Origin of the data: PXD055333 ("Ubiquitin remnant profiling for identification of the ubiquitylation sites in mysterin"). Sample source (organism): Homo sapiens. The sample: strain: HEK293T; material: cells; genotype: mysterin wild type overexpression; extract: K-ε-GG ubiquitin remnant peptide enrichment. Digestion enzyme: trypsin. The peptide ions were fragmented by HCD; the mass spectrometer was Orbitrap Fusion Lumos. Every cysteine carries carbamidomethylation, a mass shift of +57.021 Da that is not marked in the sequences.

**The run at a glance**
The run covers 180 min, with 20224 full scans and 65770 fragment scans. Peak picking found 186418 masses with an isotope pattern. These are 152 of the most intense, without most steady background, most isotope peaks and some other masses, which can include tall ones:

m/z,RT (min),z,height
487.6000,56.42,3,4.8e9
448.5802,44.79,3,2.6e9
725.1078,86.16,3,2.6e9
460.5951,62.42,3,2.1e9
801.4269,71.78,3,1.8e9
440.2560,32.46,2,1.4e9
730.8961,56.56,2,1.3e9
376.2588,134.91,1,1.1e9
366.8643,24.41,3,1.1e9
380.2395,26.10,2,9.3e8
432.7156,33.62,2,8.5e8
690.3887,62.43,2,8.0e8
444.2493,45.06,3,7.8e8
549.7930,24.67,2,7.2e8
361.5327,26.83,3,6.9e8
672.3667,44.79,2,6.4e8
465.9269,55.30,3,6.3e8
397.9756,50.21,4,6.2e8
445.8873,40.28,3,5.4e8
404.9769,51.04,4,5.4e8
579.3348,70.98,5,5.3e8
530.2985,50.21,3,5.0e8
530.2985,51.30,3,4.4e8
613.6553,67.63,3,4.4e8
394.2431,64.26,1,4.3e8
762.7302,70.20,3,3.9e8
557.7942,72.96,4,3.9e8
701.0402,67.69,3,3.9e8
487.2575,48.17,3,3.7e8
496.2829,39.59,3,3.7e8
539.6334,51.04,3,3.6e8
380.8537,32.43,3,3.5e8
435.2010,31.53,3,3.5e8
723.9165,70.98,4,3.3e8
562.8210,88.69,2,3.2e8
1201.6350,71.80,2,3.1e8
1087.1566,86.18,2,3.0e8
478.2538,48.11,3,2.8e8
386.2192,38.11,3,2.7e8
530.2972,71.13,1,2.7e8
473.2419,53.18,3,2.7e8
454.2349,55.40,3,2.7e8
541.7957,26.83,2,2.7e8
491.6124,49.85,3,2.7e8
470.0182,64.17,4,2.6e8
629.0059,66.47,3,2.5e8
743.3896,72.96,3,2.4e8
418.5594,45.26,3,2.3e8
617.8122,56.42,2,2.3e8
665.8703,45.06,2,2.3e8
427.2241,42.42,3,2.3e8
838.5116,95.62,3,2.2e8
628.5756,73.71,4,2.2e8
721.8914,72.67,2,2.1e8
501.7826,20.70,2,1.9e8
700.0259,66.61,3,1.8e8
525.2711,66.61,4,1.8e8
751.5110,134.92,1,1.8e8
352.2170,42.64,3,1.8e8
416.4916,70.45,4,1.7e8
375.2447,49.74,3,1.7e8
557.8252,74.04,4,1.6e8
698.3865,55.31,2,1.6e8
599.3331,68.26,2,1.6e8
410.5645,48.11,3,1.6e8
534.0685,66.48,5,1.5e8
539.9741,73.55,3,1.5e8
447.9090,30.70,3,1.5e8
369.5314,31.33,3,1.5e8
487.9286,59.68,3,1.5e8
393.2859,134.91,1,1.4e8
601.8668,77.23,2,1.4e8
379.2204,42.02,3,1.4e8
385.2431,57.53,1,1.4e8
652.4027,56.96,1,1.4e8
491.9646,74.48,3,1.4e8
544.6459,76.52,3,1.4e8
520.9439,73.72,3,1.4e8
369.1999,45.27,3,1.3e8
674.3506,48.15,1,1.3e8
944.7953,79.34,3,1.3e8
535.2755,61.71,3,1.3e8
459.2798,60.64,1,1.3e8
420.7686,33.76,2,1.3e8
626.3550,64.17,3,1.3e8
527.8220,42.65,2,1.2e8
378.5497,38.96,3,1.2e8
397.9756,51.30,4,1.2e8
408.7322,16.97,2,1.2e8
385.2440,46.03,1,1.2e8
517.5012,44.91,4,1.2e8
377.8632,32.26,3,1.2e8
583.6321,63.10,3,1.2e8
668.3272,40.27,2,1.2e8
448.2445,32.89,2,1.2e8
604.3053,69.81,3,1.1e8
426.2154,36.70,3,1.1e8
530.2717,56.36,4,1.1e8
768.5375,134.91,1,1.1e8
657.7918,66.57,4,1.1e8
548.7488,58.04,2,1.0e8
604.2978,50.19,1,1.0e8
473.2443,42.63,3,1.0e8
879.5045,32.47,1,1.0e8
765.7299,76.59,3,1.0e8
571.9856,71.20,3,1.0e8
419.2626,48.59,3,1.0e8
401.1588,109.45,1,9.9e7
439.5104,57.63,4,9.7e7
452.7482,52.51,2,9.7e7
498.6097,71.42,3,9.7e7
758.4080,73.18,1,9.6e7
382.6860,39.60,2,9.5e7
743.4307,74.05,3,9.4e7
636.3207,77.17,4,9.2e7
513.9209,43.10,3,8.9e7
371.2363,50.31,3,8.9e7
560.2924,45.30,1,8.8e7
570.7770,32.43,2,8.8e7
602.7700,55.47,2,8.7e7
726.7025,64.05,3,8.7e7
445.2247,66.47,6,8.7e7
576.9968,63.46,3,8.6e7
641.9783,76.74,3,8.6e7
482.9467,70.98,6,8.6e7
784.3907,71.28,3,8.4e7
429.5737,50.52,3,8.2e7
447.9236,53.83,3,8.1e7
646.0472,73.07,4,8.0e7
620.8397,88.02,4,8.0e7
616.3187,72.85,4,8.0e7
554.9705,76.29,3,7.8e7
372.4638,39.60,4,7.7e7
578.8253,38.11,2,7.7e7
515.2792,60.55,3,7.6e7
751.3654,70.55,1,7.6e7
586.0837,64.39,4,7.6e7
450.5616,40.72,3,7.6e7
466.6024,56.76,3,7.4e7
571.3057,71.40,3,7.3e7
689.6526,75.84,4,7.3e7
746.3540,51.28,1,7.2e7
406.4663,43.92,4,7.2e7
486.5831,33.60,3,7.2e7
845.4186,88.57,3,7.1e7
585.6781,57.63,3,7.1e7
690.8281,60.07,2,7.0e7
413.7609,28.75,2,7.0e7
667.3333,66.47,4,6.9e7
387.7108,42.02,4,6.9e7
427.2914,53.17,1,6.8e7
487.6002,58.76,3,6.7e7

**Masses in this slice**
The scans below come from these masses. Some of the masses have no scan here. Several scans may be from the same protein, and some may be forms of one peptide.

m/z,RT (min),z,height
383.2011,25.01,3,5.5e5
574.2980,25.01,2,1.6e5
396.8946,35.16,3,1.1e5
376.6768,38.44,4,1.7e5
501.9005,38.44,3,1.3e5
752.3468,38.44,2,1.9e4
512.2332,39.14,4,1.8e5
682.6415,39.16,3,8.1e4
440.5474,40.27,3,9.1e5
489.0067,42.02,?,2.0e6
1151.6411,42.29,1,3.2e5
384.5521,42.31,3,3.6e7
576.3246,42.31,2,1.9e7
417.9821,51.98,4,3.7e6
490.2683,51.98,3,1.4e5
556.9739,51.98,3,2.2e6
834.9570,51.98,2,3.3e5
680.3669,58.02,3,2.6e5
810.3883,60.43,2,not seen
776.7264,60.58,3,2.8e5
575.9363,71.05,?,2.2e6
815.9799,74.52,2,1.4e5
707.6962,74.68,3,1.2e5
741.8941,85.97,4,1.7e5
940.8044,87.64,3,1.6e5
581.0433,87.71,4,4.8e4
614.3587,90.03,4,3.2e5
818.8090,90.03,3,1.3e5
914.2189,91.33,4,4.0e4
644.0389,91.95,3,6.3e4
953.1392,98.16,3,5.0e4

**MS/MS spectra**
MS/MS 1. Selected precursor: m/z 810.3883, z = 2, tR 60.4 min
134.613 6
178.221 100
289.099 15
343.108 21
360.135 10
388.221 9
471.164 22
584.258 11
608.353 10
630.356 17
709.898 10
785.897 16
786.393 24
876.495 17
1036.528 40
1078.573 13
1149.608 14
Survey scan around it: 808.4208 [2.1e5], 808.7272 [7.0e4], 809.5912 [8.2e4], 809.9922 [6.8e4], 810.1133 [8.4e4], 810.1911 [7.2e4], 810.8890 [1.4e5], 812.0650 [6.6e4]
Fragment annotation:
* 388.221 = y4+
* 630.356 = y5+
* 876.495 = y7+
* 1036.528 = y8+
* 1149.608 = y9+
* 343.108 = b3+
* 471.164 = b4+
* 584.258 = b5+
* 289.099 = int. CQ
* 360.135 = int. ACQ
Candidate peptides:
1. (pyro)-QACQICFVK(gg)SGPK (confidence 98%)

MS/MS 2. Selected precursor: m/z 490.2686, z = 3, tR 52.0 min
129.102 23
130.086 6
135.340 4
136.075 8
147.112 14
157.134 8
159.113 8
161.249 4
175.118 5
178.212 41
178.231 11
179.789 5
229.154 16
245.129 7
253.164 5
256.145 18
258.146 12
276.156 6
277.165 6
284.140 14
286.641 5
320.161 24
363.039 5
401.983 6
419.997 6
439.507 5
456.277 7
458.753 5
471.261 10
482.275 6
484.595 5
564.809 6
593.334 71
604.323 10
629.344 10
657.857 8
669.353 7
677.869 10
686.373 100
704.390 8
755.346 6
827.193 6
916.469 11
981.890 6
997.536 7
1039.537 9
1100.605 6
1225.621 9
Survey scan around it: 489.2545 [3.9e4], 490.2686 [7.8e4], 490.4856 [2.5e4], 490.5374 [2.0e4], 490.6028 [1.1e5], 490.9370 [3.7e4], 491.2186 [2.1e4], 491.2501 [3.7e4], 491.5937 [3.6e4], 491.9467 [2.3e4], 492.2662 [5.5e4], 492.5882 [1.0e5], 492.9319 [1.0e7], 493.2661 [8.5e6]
Fragment annotation:
* 147.112 = y1+
* 276.156 = y2+
* 704.390 = y5+
* 916.469 = y7+
* 593.334 = y9++
* 686.373 = y10++
* 284.140 = b2+
* 277.165 = b4++
* 129.102 = y1-H2O+
* 130.086 = y1-NH3+
* 258.146 = y2-H2O+
* 677.869 = y10-NH3++
* 256.145 = a2+
* 484.595 = precursor-NH3+++
Candidate peptides:
1. PWIRPDSK(gg)VEK (confidence 99%)

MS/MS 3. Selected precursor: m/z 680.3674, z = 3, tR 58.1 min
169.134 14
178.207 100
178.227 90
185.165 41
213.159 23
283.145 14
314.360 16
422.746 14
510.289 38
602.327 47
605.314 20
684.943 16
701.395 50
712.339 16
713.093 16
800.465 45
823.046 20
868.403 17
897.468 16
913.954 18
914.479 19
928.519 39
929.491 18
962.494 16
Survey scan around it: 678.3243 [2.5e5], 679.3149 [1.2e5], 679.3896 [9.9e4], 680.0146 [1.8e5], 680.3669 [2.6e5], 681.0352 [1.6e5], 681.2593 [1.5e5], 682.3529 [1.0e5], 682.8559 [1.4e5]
Fragment annotation:
* 602.327 = y5+
* 701.395 = y6+
* 800.465 = y7+
* 928.519 = y8+
* 213.159 = b2+
* 185.165 = a2+
Candidate peptides:
1. VLEDGK(gg)QQVQVVGLQER (confidence 90%)

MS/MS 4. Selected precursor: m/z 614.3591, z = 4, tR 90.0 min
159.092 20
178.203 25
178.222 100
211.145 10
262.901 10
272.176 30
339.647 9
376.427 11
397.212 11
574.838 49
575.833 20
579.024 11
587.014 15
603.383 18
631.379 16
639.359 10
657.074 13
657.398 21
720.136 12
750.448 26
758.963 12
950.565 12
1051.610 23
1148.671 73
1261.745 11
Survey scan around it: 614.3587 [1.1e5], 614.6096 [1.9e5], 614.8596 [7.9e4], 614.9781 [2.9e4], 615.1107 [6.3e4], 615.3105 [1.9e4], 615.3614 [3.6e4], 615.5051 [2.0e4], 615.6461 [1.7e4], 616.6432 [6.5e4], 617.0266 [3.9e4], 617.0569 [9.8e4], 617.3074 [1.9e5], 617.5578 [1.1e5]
Fragment annotation:
* 603.383 = y5+
* 750.448 = y6+
* 950.565 = y8+
* 1051.610 = y9+
* 1148.671 = y10+
* 574.838 = y10++
* 1261.745 = y11+
* 631.379 = y11++
* 758.963 = y14++
* 587.014 = y15+++
* 657.074 = y17+++
* 272.176 = a2+
* 211.145 = int. PI
* 159.092 = imm. W
Candidate peptides:
1. WLGEPIK(gg)AAILPTSIFLTNKK (confidence 90%)

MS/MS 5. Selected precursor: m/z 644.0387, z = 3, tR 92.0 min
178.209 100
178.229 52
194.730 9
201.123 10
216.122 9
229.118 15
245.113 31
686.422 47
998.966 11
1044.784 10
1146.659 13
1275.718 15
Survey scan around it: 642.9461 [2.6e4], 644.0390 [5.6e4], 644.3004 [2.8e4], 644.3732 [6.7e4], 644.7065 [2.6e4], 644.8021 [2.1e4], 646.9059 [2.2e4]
Fragment annotation:
* 686.422 = y6+
* 1146.659 = y9+
* 1275.718 = y10+
* 229.118 = b2+
* 201.123 = a2+
Candidate peptides:
1. LDLITVEAFK(gg)PILSTR (confidence 90%)

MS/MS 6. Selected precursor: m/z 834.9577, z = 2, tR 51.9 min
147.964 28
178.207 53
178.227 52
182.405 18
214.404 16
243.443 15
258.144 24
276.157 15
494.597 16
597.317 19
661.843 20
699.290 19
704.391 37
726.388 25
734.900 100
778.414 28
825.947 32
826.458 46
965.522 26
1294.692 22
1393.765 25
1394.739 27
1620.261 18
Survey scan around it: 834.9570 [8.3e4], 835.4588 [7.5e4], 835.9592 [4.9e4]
Fragment annotation:
* 276.157 = y2+
* 704.391 = y5+
* 734.900 = y11++
* 778.414 = y12++
* 965.522 = b8+
* 1294.692 = b10+
* 1393.765 = b11+
* 258.144 = y2-H2O+
* 726.388 = y11-NH3++
* 825.947 = precursor-H2O++
Candidate peptides:
1. LSPWIRPDSK(gg)VEK (confidence 90%)

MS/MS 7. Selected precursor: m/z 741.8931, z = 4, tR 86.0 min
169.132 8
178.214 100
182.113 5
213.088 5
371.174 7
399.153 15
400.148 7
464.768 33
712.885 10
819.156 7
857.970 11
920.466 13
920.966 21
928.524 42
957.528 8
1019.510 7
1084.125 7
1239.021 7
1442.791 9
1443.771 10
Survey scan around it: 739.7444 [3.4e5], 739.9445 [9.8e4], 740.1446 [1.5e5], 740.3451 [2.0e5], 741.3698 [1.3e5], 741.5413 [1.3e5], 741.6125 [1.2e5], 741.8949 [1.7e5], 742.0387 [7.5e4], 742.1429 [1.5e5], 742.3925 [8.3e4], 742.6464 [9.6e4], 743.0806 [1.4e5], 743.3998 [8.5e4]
Fragment annotation:
* 928.524 = y8+
* 464.768 = y8++
* 1442.791 = b11+
* 920.966 = b15++
* 712.885 = b11-H2O++
* 371.174 = int. PCL
* 399.153 = int. PN(deam)GE
Candidate peptides:
1. WK(gg)QDLDSKLTLPN(deam)GEPVPCLLLANK (confidence 50%)
2. WK(gg)Q(deam)DLDSKLTLPNGEPVPCLLLANK (confidence 5%)

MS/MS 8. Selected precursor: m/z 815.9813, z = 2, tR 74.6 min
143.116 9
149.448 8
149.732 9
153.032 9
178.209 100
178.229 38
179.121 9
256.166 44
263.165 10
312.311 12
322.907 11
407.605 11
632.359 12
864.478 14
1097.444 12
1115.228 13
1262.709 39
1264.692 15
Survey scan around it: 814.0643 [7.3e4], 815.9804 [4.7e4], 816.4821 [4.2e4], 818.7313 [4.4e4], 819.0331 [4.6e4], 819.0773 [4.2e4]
Fragment annotation:
* 864.478 = y6+
* 1262.709 = y10+
* 256.166 = b3+
Candidate peptides:
1. AAILPTSIFLTNK(gg)K (confidence 50%)
2. AAILPTSIFLTNKK(gg) (confidence 10%)
The fragments leave the site open.

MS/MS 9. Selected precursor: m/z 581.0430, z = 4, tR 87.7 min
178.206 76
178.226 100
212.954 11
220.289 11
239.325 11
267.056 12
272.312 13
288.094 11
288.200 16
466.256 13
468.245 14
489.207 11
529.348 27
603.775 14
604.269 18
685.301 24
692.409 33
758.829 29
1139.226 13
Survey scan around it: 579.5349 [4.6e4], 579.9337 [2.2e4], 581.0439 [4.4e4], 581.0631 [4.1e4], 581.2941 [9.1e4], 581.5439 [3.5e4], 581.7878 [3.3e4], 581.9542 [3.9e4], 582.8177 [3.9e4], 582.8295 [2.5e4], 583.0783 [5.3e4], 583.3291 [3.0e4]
Fragment annotation:
* 288.200 = y2+
* 529.348 = y4+
* 692.409 = y5+
* 603.775 = b10++
* 685.301 = b11++
* 758.829 = b12++
Candidate peptides:
1. TQHLSNDHICYFLYQILR (confidence 90%)

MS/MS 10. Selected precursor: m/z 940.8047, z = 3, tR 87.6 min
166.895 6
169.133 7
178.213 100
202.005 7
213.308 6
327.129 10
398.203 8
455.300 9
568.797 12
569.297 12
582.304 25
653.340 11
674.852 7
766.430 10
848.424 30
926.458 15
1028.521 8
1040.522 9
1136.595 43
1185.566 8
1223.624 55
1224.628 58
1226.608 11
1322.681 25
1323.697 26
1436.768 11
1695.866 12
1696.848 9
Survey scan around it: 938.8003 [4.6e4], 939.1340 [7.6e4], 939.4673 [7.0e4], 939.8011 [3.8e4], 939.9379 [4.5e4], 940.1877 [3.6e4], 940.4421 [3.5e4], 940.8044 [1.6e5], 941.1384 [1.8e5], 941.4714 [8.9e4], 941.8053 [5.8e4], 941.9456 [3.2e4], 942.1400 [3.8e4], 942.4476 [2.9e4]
Fragment annotation:
* 582.304 = y4+
* 653.340 = y5+
* 766.430 = y6+
* 926.458 = y7+
* 1136.595 = y9+
* 568.797 = y9++
* 1223.624 = y10+
* 1322.681 = y11+
* 327.129 = b4+
* 455.300 = int. K(gg)LV
* 569.297 = y9++ 13C
* 1224.628 = y10+ 13C
Candidate peptides:
1. DGGPVTSQESGQK(gg)LVSPLCLAPYFR (confidence 90%)

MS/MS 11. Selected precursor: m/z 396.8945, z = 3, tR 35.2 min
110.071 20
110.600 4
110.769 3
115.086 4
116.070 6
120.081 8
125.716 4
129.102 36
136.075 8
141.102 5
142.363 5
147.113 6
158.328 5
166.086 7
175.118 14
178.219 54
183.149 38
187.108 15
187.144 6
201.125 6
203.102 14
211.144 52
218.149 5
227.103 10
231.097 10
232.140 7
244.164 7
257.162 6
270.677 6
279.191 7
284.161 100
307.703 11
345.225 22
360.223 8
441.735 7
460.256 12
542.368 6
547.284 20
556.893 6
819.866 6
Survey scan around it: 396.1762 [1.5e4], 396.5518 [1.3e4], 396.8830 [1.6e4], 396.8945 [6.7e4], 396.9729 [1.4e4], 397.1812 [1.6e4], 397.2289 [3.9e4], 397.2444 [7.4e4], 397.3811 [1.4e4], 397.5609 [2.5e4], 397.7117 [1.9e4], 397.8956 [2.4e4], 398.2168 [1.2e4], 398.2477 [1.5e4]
Fragment annotation:
* 175.118 = y1+
* 232.140 = y2+
* 345.225 = y3+
* 460.256 = y4+
* 547.284 = y5+
Candidate peptides:
1. KSK(gg)ALSDLGR (confidence 80%)
2. K(gg)SKALSDLGR (confidence 10%)
The fragments leave the site open.

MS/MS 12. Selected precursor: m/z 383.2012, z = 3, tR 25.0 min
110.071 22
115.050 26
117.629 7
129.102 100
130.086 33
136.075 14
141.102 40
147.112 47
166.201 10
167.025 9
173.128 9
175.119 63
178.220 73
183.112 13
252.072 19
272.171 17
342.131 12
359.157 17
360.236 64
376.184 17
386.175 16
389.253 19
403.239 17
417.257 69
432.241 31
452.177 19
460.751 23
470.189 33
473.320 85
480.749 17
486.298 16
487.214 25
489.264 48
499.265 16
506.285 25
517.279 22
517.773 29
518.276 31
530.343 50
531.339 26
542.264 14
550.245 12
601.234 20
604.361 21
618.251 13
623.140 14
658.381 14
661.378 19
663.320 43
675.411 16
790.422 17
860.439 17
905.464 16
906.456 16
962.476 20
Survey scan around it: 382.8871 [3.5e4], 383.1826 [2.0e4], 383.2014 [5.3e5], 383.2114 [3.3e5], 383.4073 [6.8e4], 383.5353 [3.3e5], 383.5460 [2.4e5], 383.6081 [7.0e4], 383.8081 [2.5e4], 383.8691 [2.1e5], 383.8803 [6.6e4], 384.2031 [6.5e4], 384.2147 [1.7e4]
Fragment annotation:
* 175.119 = y1+
* 417.257 = y2+
* 530.343 = y3+
* 661.378 = y4+
* 359.157 = b3+
* 487.214 = b4+
* 618.251 = b5+
* 342.131 = b3-NH3+
* 470.189 = b4-NH3+
* 601.234 = b5-NH3+
Candidate peptides:
1. KDDQMLK(gg)R (confidence 99%)

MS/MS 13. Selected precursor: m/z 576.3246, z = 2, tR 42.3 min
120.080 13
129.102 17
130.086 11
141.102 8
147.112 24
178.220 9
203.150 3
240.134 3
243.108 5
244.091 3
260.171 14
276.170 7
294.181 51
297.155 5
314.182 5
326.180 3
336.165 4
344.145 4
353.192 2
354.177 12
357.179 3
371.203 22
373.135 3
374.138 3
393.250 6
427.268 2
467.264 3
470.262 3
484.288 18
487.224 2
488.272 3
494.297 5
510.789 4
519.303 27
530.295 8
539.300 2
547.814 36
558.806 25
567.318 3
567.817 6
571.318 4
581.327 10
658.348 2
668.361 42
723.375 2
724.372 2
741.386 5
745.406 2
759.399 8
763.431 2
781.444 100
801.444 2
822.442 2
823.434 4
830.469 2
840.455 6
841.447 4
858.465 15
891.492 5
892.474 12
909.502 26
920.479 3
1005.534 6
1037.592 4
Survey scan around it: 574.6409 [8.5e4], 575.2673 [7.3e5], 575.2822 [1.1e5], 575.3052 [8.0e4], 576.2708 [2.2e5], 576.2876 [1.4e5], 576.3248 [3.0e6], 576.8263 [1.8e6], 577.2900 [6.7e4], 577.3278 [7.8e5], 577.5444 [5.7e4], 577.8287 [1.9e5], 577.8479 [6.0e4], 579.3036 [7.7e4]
Fragment annotation:
* 147.112 = y1+
* 294.181 = y2+
* 393.250 = y3+
* 494.297 = y4+
* 581.327 = y5+
* 668.361 = y6+
* 781.444 = y7+
* 909.502 = y8+
* 371.203 = b2+
* 484.288 = b3+
* 571.318 = b4+
* 658.348 = b5+
* 759.399 = b6+
* 858.465 = b7+
* 1005.534 = b8+
* 129.102 = y1-H2O+
* 130.086 = y1-NH3+
* 276.170 = y2-H2O+
* 763.431 = y7-H2O+
* 891.492 = y8-H2O+
* 892.474 = y8-NH3+
* 353.192 = b2-H2O+
* 354.177 = b2-NH3+
* 467.264 = b3-NH3+
* 741.386 = b6-H2O+
* 840.455 = b7-H2O+
* 841.447 = b7-NH3+
* 830.469 = a7+
* 567.318 = precursor-H2O++
* 120.080 = imm. F
Candidate peptides:
1. K(gg)QLSSTVFK (confidence 99%)

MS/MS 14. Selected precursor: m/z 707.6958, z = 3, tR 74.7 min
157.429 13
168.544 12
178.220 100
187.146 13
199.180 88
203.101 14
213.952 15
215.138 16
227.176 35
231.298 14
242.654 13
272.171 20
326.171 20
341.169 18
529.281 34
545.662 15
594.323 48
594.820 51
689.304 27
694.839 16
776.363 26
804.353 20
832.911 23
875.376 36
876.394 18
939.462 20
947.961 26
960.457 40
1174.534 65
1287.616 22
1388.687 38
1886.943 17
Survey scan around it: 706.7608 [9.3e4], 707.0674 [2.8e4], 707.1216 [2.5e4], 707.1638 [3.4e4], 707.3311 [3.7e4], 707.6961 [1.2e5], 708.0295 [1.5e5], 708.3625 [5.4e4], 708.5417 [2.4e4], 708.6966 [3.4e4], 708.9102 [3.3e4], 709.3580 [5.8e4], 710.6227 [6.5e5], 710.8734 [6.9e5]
Fragment annotation:
* 529.281 = y5+
* 689.304 = y6+
* 804.353 = y7+
* 875.376 = y8+
* 1174.534 = y10+
* 1287.616 = y11+
* 1388.687 = y12+
* 694.839 = y12++
* 776.363 = y13++
* 832.911 = y14++
* 947.961 = y16++
* 227.176 = b2+
* 199.180 = a2+
* 187.146 = int. TL-CO
* 215.138 = int. TL
Candidate peptides:
1. ILETLYTLGK(gg)ADCPPGMK (confidence 99%)

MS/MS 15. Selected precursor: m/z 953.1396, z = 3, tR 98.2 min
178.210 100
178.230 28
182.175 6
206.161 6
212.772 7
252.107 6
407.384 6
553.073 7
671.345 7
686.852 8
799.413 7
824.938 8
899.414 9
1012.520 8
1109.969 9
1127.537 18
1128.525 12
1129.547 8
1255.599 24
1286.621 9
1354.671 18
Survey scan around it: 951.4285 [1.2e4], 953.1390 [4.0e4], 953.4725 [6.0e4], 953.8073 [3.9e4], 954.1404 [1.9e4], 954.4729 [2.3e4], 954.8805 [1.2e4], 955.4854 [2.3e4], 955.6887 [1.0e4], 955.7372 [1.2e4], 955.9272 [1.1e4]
Fragment annotation:
* 899.414 = y7+
* 1012.520 = y8+
* 1127.537 = y9+
* 1255.599 = y10+
* 1354.671 = y11+
* 1128.525 = b9+
Candidate peptides:
1. APTIEQMK(gg)DVYIVQDLMETDLYK (confidence 90%)

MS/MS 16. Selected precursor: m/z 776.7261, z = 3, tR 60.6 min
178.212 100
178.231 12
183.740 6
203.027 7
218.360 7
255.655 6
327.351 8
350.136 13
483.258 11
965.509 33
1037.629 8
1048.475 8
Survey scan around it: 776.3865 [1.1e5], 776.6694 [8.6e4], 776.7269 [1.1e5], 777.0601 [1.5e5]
Fragment annotation:
* 965.509 = y8+
* 483.258 = y8++
* 350.136 = b3+
Candidate peptides:
1. AYDAVAK(gg)CSLAVPQDEHVIK (confidence 60%)

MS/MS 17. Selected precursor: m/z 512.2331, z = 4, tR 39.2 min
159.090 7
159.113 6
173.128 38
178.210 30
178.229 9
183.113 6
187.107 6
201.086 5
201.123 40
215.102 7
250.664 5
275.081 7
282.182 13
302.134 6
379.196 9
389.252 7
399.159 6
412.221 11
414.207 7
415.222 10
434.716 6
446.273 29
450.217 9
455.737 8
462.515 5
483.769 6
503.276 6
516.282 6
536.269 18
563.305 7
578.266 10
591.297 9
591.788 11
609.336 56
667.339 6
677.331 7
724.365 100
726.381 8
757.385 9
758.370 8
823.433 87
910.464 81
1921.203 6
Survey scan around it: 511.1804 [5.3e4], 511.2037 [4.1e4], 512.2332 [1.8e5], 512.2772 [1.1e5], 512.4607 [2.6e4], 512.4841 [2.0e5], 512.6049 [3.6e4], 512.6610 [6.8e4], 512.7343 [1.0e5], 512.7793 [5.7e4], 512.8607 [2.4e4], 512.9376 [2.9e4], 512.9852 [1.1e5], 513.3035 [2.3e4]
Fragment annotation:
* 450.217 = y4+
* 563.305 = y5+
* 757.385 = y7+
* 379.196 = y7++
* 536.269 = y9++
* 275.081 = b2+
* 434.716 = y8-NH3++
* 591.788 = y10-NH3++
* 159.090 = imm. W
Candidate peptides:
1. NCNSEK(gg)QWQGHISSEK (confidence 90%)

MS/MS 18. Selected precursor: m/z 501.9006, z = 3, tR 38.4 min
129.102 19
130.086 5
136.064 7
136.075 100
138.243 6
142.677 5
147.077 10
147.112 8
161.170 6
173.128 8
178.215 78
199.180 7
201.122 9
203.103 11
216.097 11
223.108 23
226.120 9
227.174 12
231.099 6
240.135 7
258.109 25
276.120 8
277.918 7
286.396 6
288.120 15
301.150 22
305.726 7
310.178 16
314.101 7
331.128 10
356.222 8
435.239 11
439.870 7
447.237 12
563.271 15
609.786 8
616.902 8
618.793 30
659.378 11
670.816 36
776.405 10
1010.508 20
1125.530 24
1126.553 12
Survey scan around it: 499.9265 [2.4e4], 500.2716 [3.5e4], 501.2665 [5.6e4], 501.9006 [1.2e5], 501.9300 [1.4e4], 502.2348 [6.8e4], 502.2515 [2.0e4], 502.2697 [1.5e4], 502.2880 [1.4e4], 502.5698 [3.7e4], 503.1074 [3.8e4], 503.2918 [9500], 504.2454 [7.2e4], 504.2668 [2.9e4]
Fragment annotation:
* 147.112 = y1+
* 310.178 = y2+
* 447.237 = y3+
* 776.405 = y5+
* 1010.508 = y7+
* 1125.530 = y8+
* 563.271 = y8++
* 670.816 = y10++
* 129.102 = y1-H2O+
* 130.086 = y1-NH3+
* 147.077 = y2-NH3++
* 618.793 = y9-NH3++
* 223.108 = a2+
* 216.097 = int. SQ
* 331.128 = int. SQD
* 136.075 = imm. Y
Candidate peptides:
1. YSQDSFSK(gg)HYK (confidence 99%)

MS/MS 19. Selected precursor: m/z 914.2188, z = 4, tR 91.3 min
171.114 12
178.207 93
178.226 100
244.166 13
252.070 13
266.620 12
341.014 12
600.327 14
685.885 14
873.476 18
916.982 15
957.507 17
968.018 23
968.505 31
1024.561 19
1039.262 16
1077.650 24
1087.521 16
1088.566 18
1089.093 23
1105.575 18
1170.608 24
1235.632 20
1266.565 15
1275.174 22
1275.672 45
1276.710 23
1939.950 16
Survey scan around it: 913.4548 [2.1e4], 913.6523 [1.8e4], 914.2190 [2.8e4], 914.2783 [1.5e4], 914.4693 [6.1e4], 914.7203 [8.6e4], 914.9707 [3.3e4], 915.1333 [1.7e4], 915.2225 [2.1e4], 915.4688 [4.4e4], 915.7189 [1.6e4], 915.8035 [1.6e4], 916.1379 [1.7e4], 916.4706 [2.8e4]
Fragment annotation:
* 244.166 = y2+
* 957.507 = y9+
* 600.327 = y10++
* 873.476 = y15++
* 916.982 = y16++
* 1088.566 = y19++
* 1275.174 = y22++
* 171.114 = b2+
* 1087.521 = b11-H2O+
* 1275.672 = y22++ 13C
Candidate peptides:
1. GIIYGTDGQEAPIYELTSQFTGLK(gg)CPSLAGKPK (confidence 85%)
2. GIIYGTDGQEAPIYELTSQFTGLKCPSLAGK(gg)PK (confidence 5%)
The fragments leave the site open.

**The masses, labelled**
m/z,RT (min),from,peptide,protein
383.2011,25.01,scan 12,KDDQMLK(gg)R,KPNA2
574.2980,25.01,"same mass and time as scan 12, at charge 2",KDDQMLK(gg)R,KPNA2
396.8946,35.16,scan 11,KSK(gg)ALSDLGR (site uncertain),ZC3H7A
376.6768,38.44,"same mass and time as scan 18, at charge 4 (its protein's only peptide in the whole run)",YSQDSFSK(gg)HYK,RAB29 (rests on one peptide)
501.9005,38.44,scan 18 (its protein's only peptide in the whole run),YSQDSFSK(gg)HYK,RAB29 (rests on one peptide)
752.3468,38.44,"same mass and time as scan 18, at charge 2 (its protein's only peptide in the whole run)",YSQDSFSK(gg)HYK,RAB29 (rests on one peptide)
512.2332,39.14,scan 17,NCNSEK(gg)QWQGHISSEK,ZC3H7A
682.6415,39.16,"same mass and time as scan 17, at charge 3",NCNSEK(gg)QWQGHISSEK,ZC3H7A
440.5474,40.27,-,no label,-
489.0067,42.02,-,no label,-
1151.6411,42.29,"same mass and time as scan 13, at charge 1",K(gg)QLSSTVFK,FANCD2
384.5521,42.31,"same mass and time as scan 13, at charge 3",K(gg)QLSSTVFK,FANCD2
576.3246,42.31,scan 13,K(gg)QLSSTVFK,FANCD2
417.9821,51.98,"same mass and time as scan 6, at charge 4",LSPWIRPDSK(gg)VEK,PRMT5
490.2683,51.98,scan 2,PWIRPDSK(gg)VEK,PRMT5
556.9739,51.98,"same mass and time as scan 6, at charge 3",LSPWIRPDSK(gg)VEK,PRMT5
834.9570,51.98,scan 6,LSPWIRPDSK(gg)VEK,PRMT5
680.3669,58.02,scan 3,VLEDGK(gg)QQVQVVGLQER,KIF2A
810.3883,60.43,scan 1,(pyro)-QACQICFVK(gg)SGPK,ZC3H7A
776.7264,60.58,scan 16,AYDAVAK(gg)CSLAVPQDEHVIK (uncertain),"ZC3H7A, if the peptide is right"
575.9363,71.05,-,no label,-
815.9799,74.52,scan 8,AAILPTSIFLTNK(gg)K (only a guess),"PRMT5, if the peptide is right"
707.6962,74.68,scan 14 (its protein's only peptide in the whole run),ILETLYTLGK(gg)ADCPPGMK,FHIP2A (rests on one peptide)
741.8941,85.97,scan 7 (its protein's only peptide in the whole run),WK(gg)QDLDSKLTLPN(deam)GEPVPCLLLANK (uncertain),"RAB29, if the peptide is right (rests on one peptide)"
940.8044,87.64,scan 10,DGGPVTSQESGQK(gg)LVSPLCLAPYFR,FANCD2
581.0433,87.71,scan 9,TQHLSNDHICYFLYQILR,MAPK1
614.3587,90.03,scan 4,WLGEPIK(gg)AAILPTSIFLTNKK,PRMT5
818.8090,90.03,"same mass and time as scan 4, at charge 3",WLGEPIK(gg)AAILPTSIFLTNKK,PRMT5
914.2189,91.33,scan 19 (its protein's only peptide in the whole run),GIIYGTDGQEAPIYELTSQFTGLK(gg)CPSLAGKPK (site uncertain),CASP8 (rests on one peptide)
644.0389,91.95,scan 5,LDLITVEAFK(gg)PILSTR,PSMG1
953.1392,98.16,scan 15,APTIEQMK(gg)DVYIVQDLMETDLYK,MAPK1

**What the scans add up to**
- Scans 1, 11 and 17: 3 peptides of Zinc finger CCCH domain-containing protein 7A (ZC3H7A, Q8IWR0). These scans cover residues 129-138, 444-456 and 865-880 of its 971 residues. Scan 16 may belong here too.
- Scans 2, 4 and 6: 3 peptides of Protein arginine N-methyltransferase 5 (PRMT5, O14744). These scans cover residues 86-98 and 221-241 of its 637 residues. Scan 8 may belong here too.
- Scans 9 and 15: 2 peptides of Mitogen-activated protein kinase 1 (MAPK1, P28482). These scans cover residues 92-114 and 118-135 of its 360 residues.
- Scans 10 and 13: 2 peptides of Fanconi anemia group D2 protein (FANCD2, Q9BXW9). These scans cover residues 561-569 and 711-735 of its 1451 residues.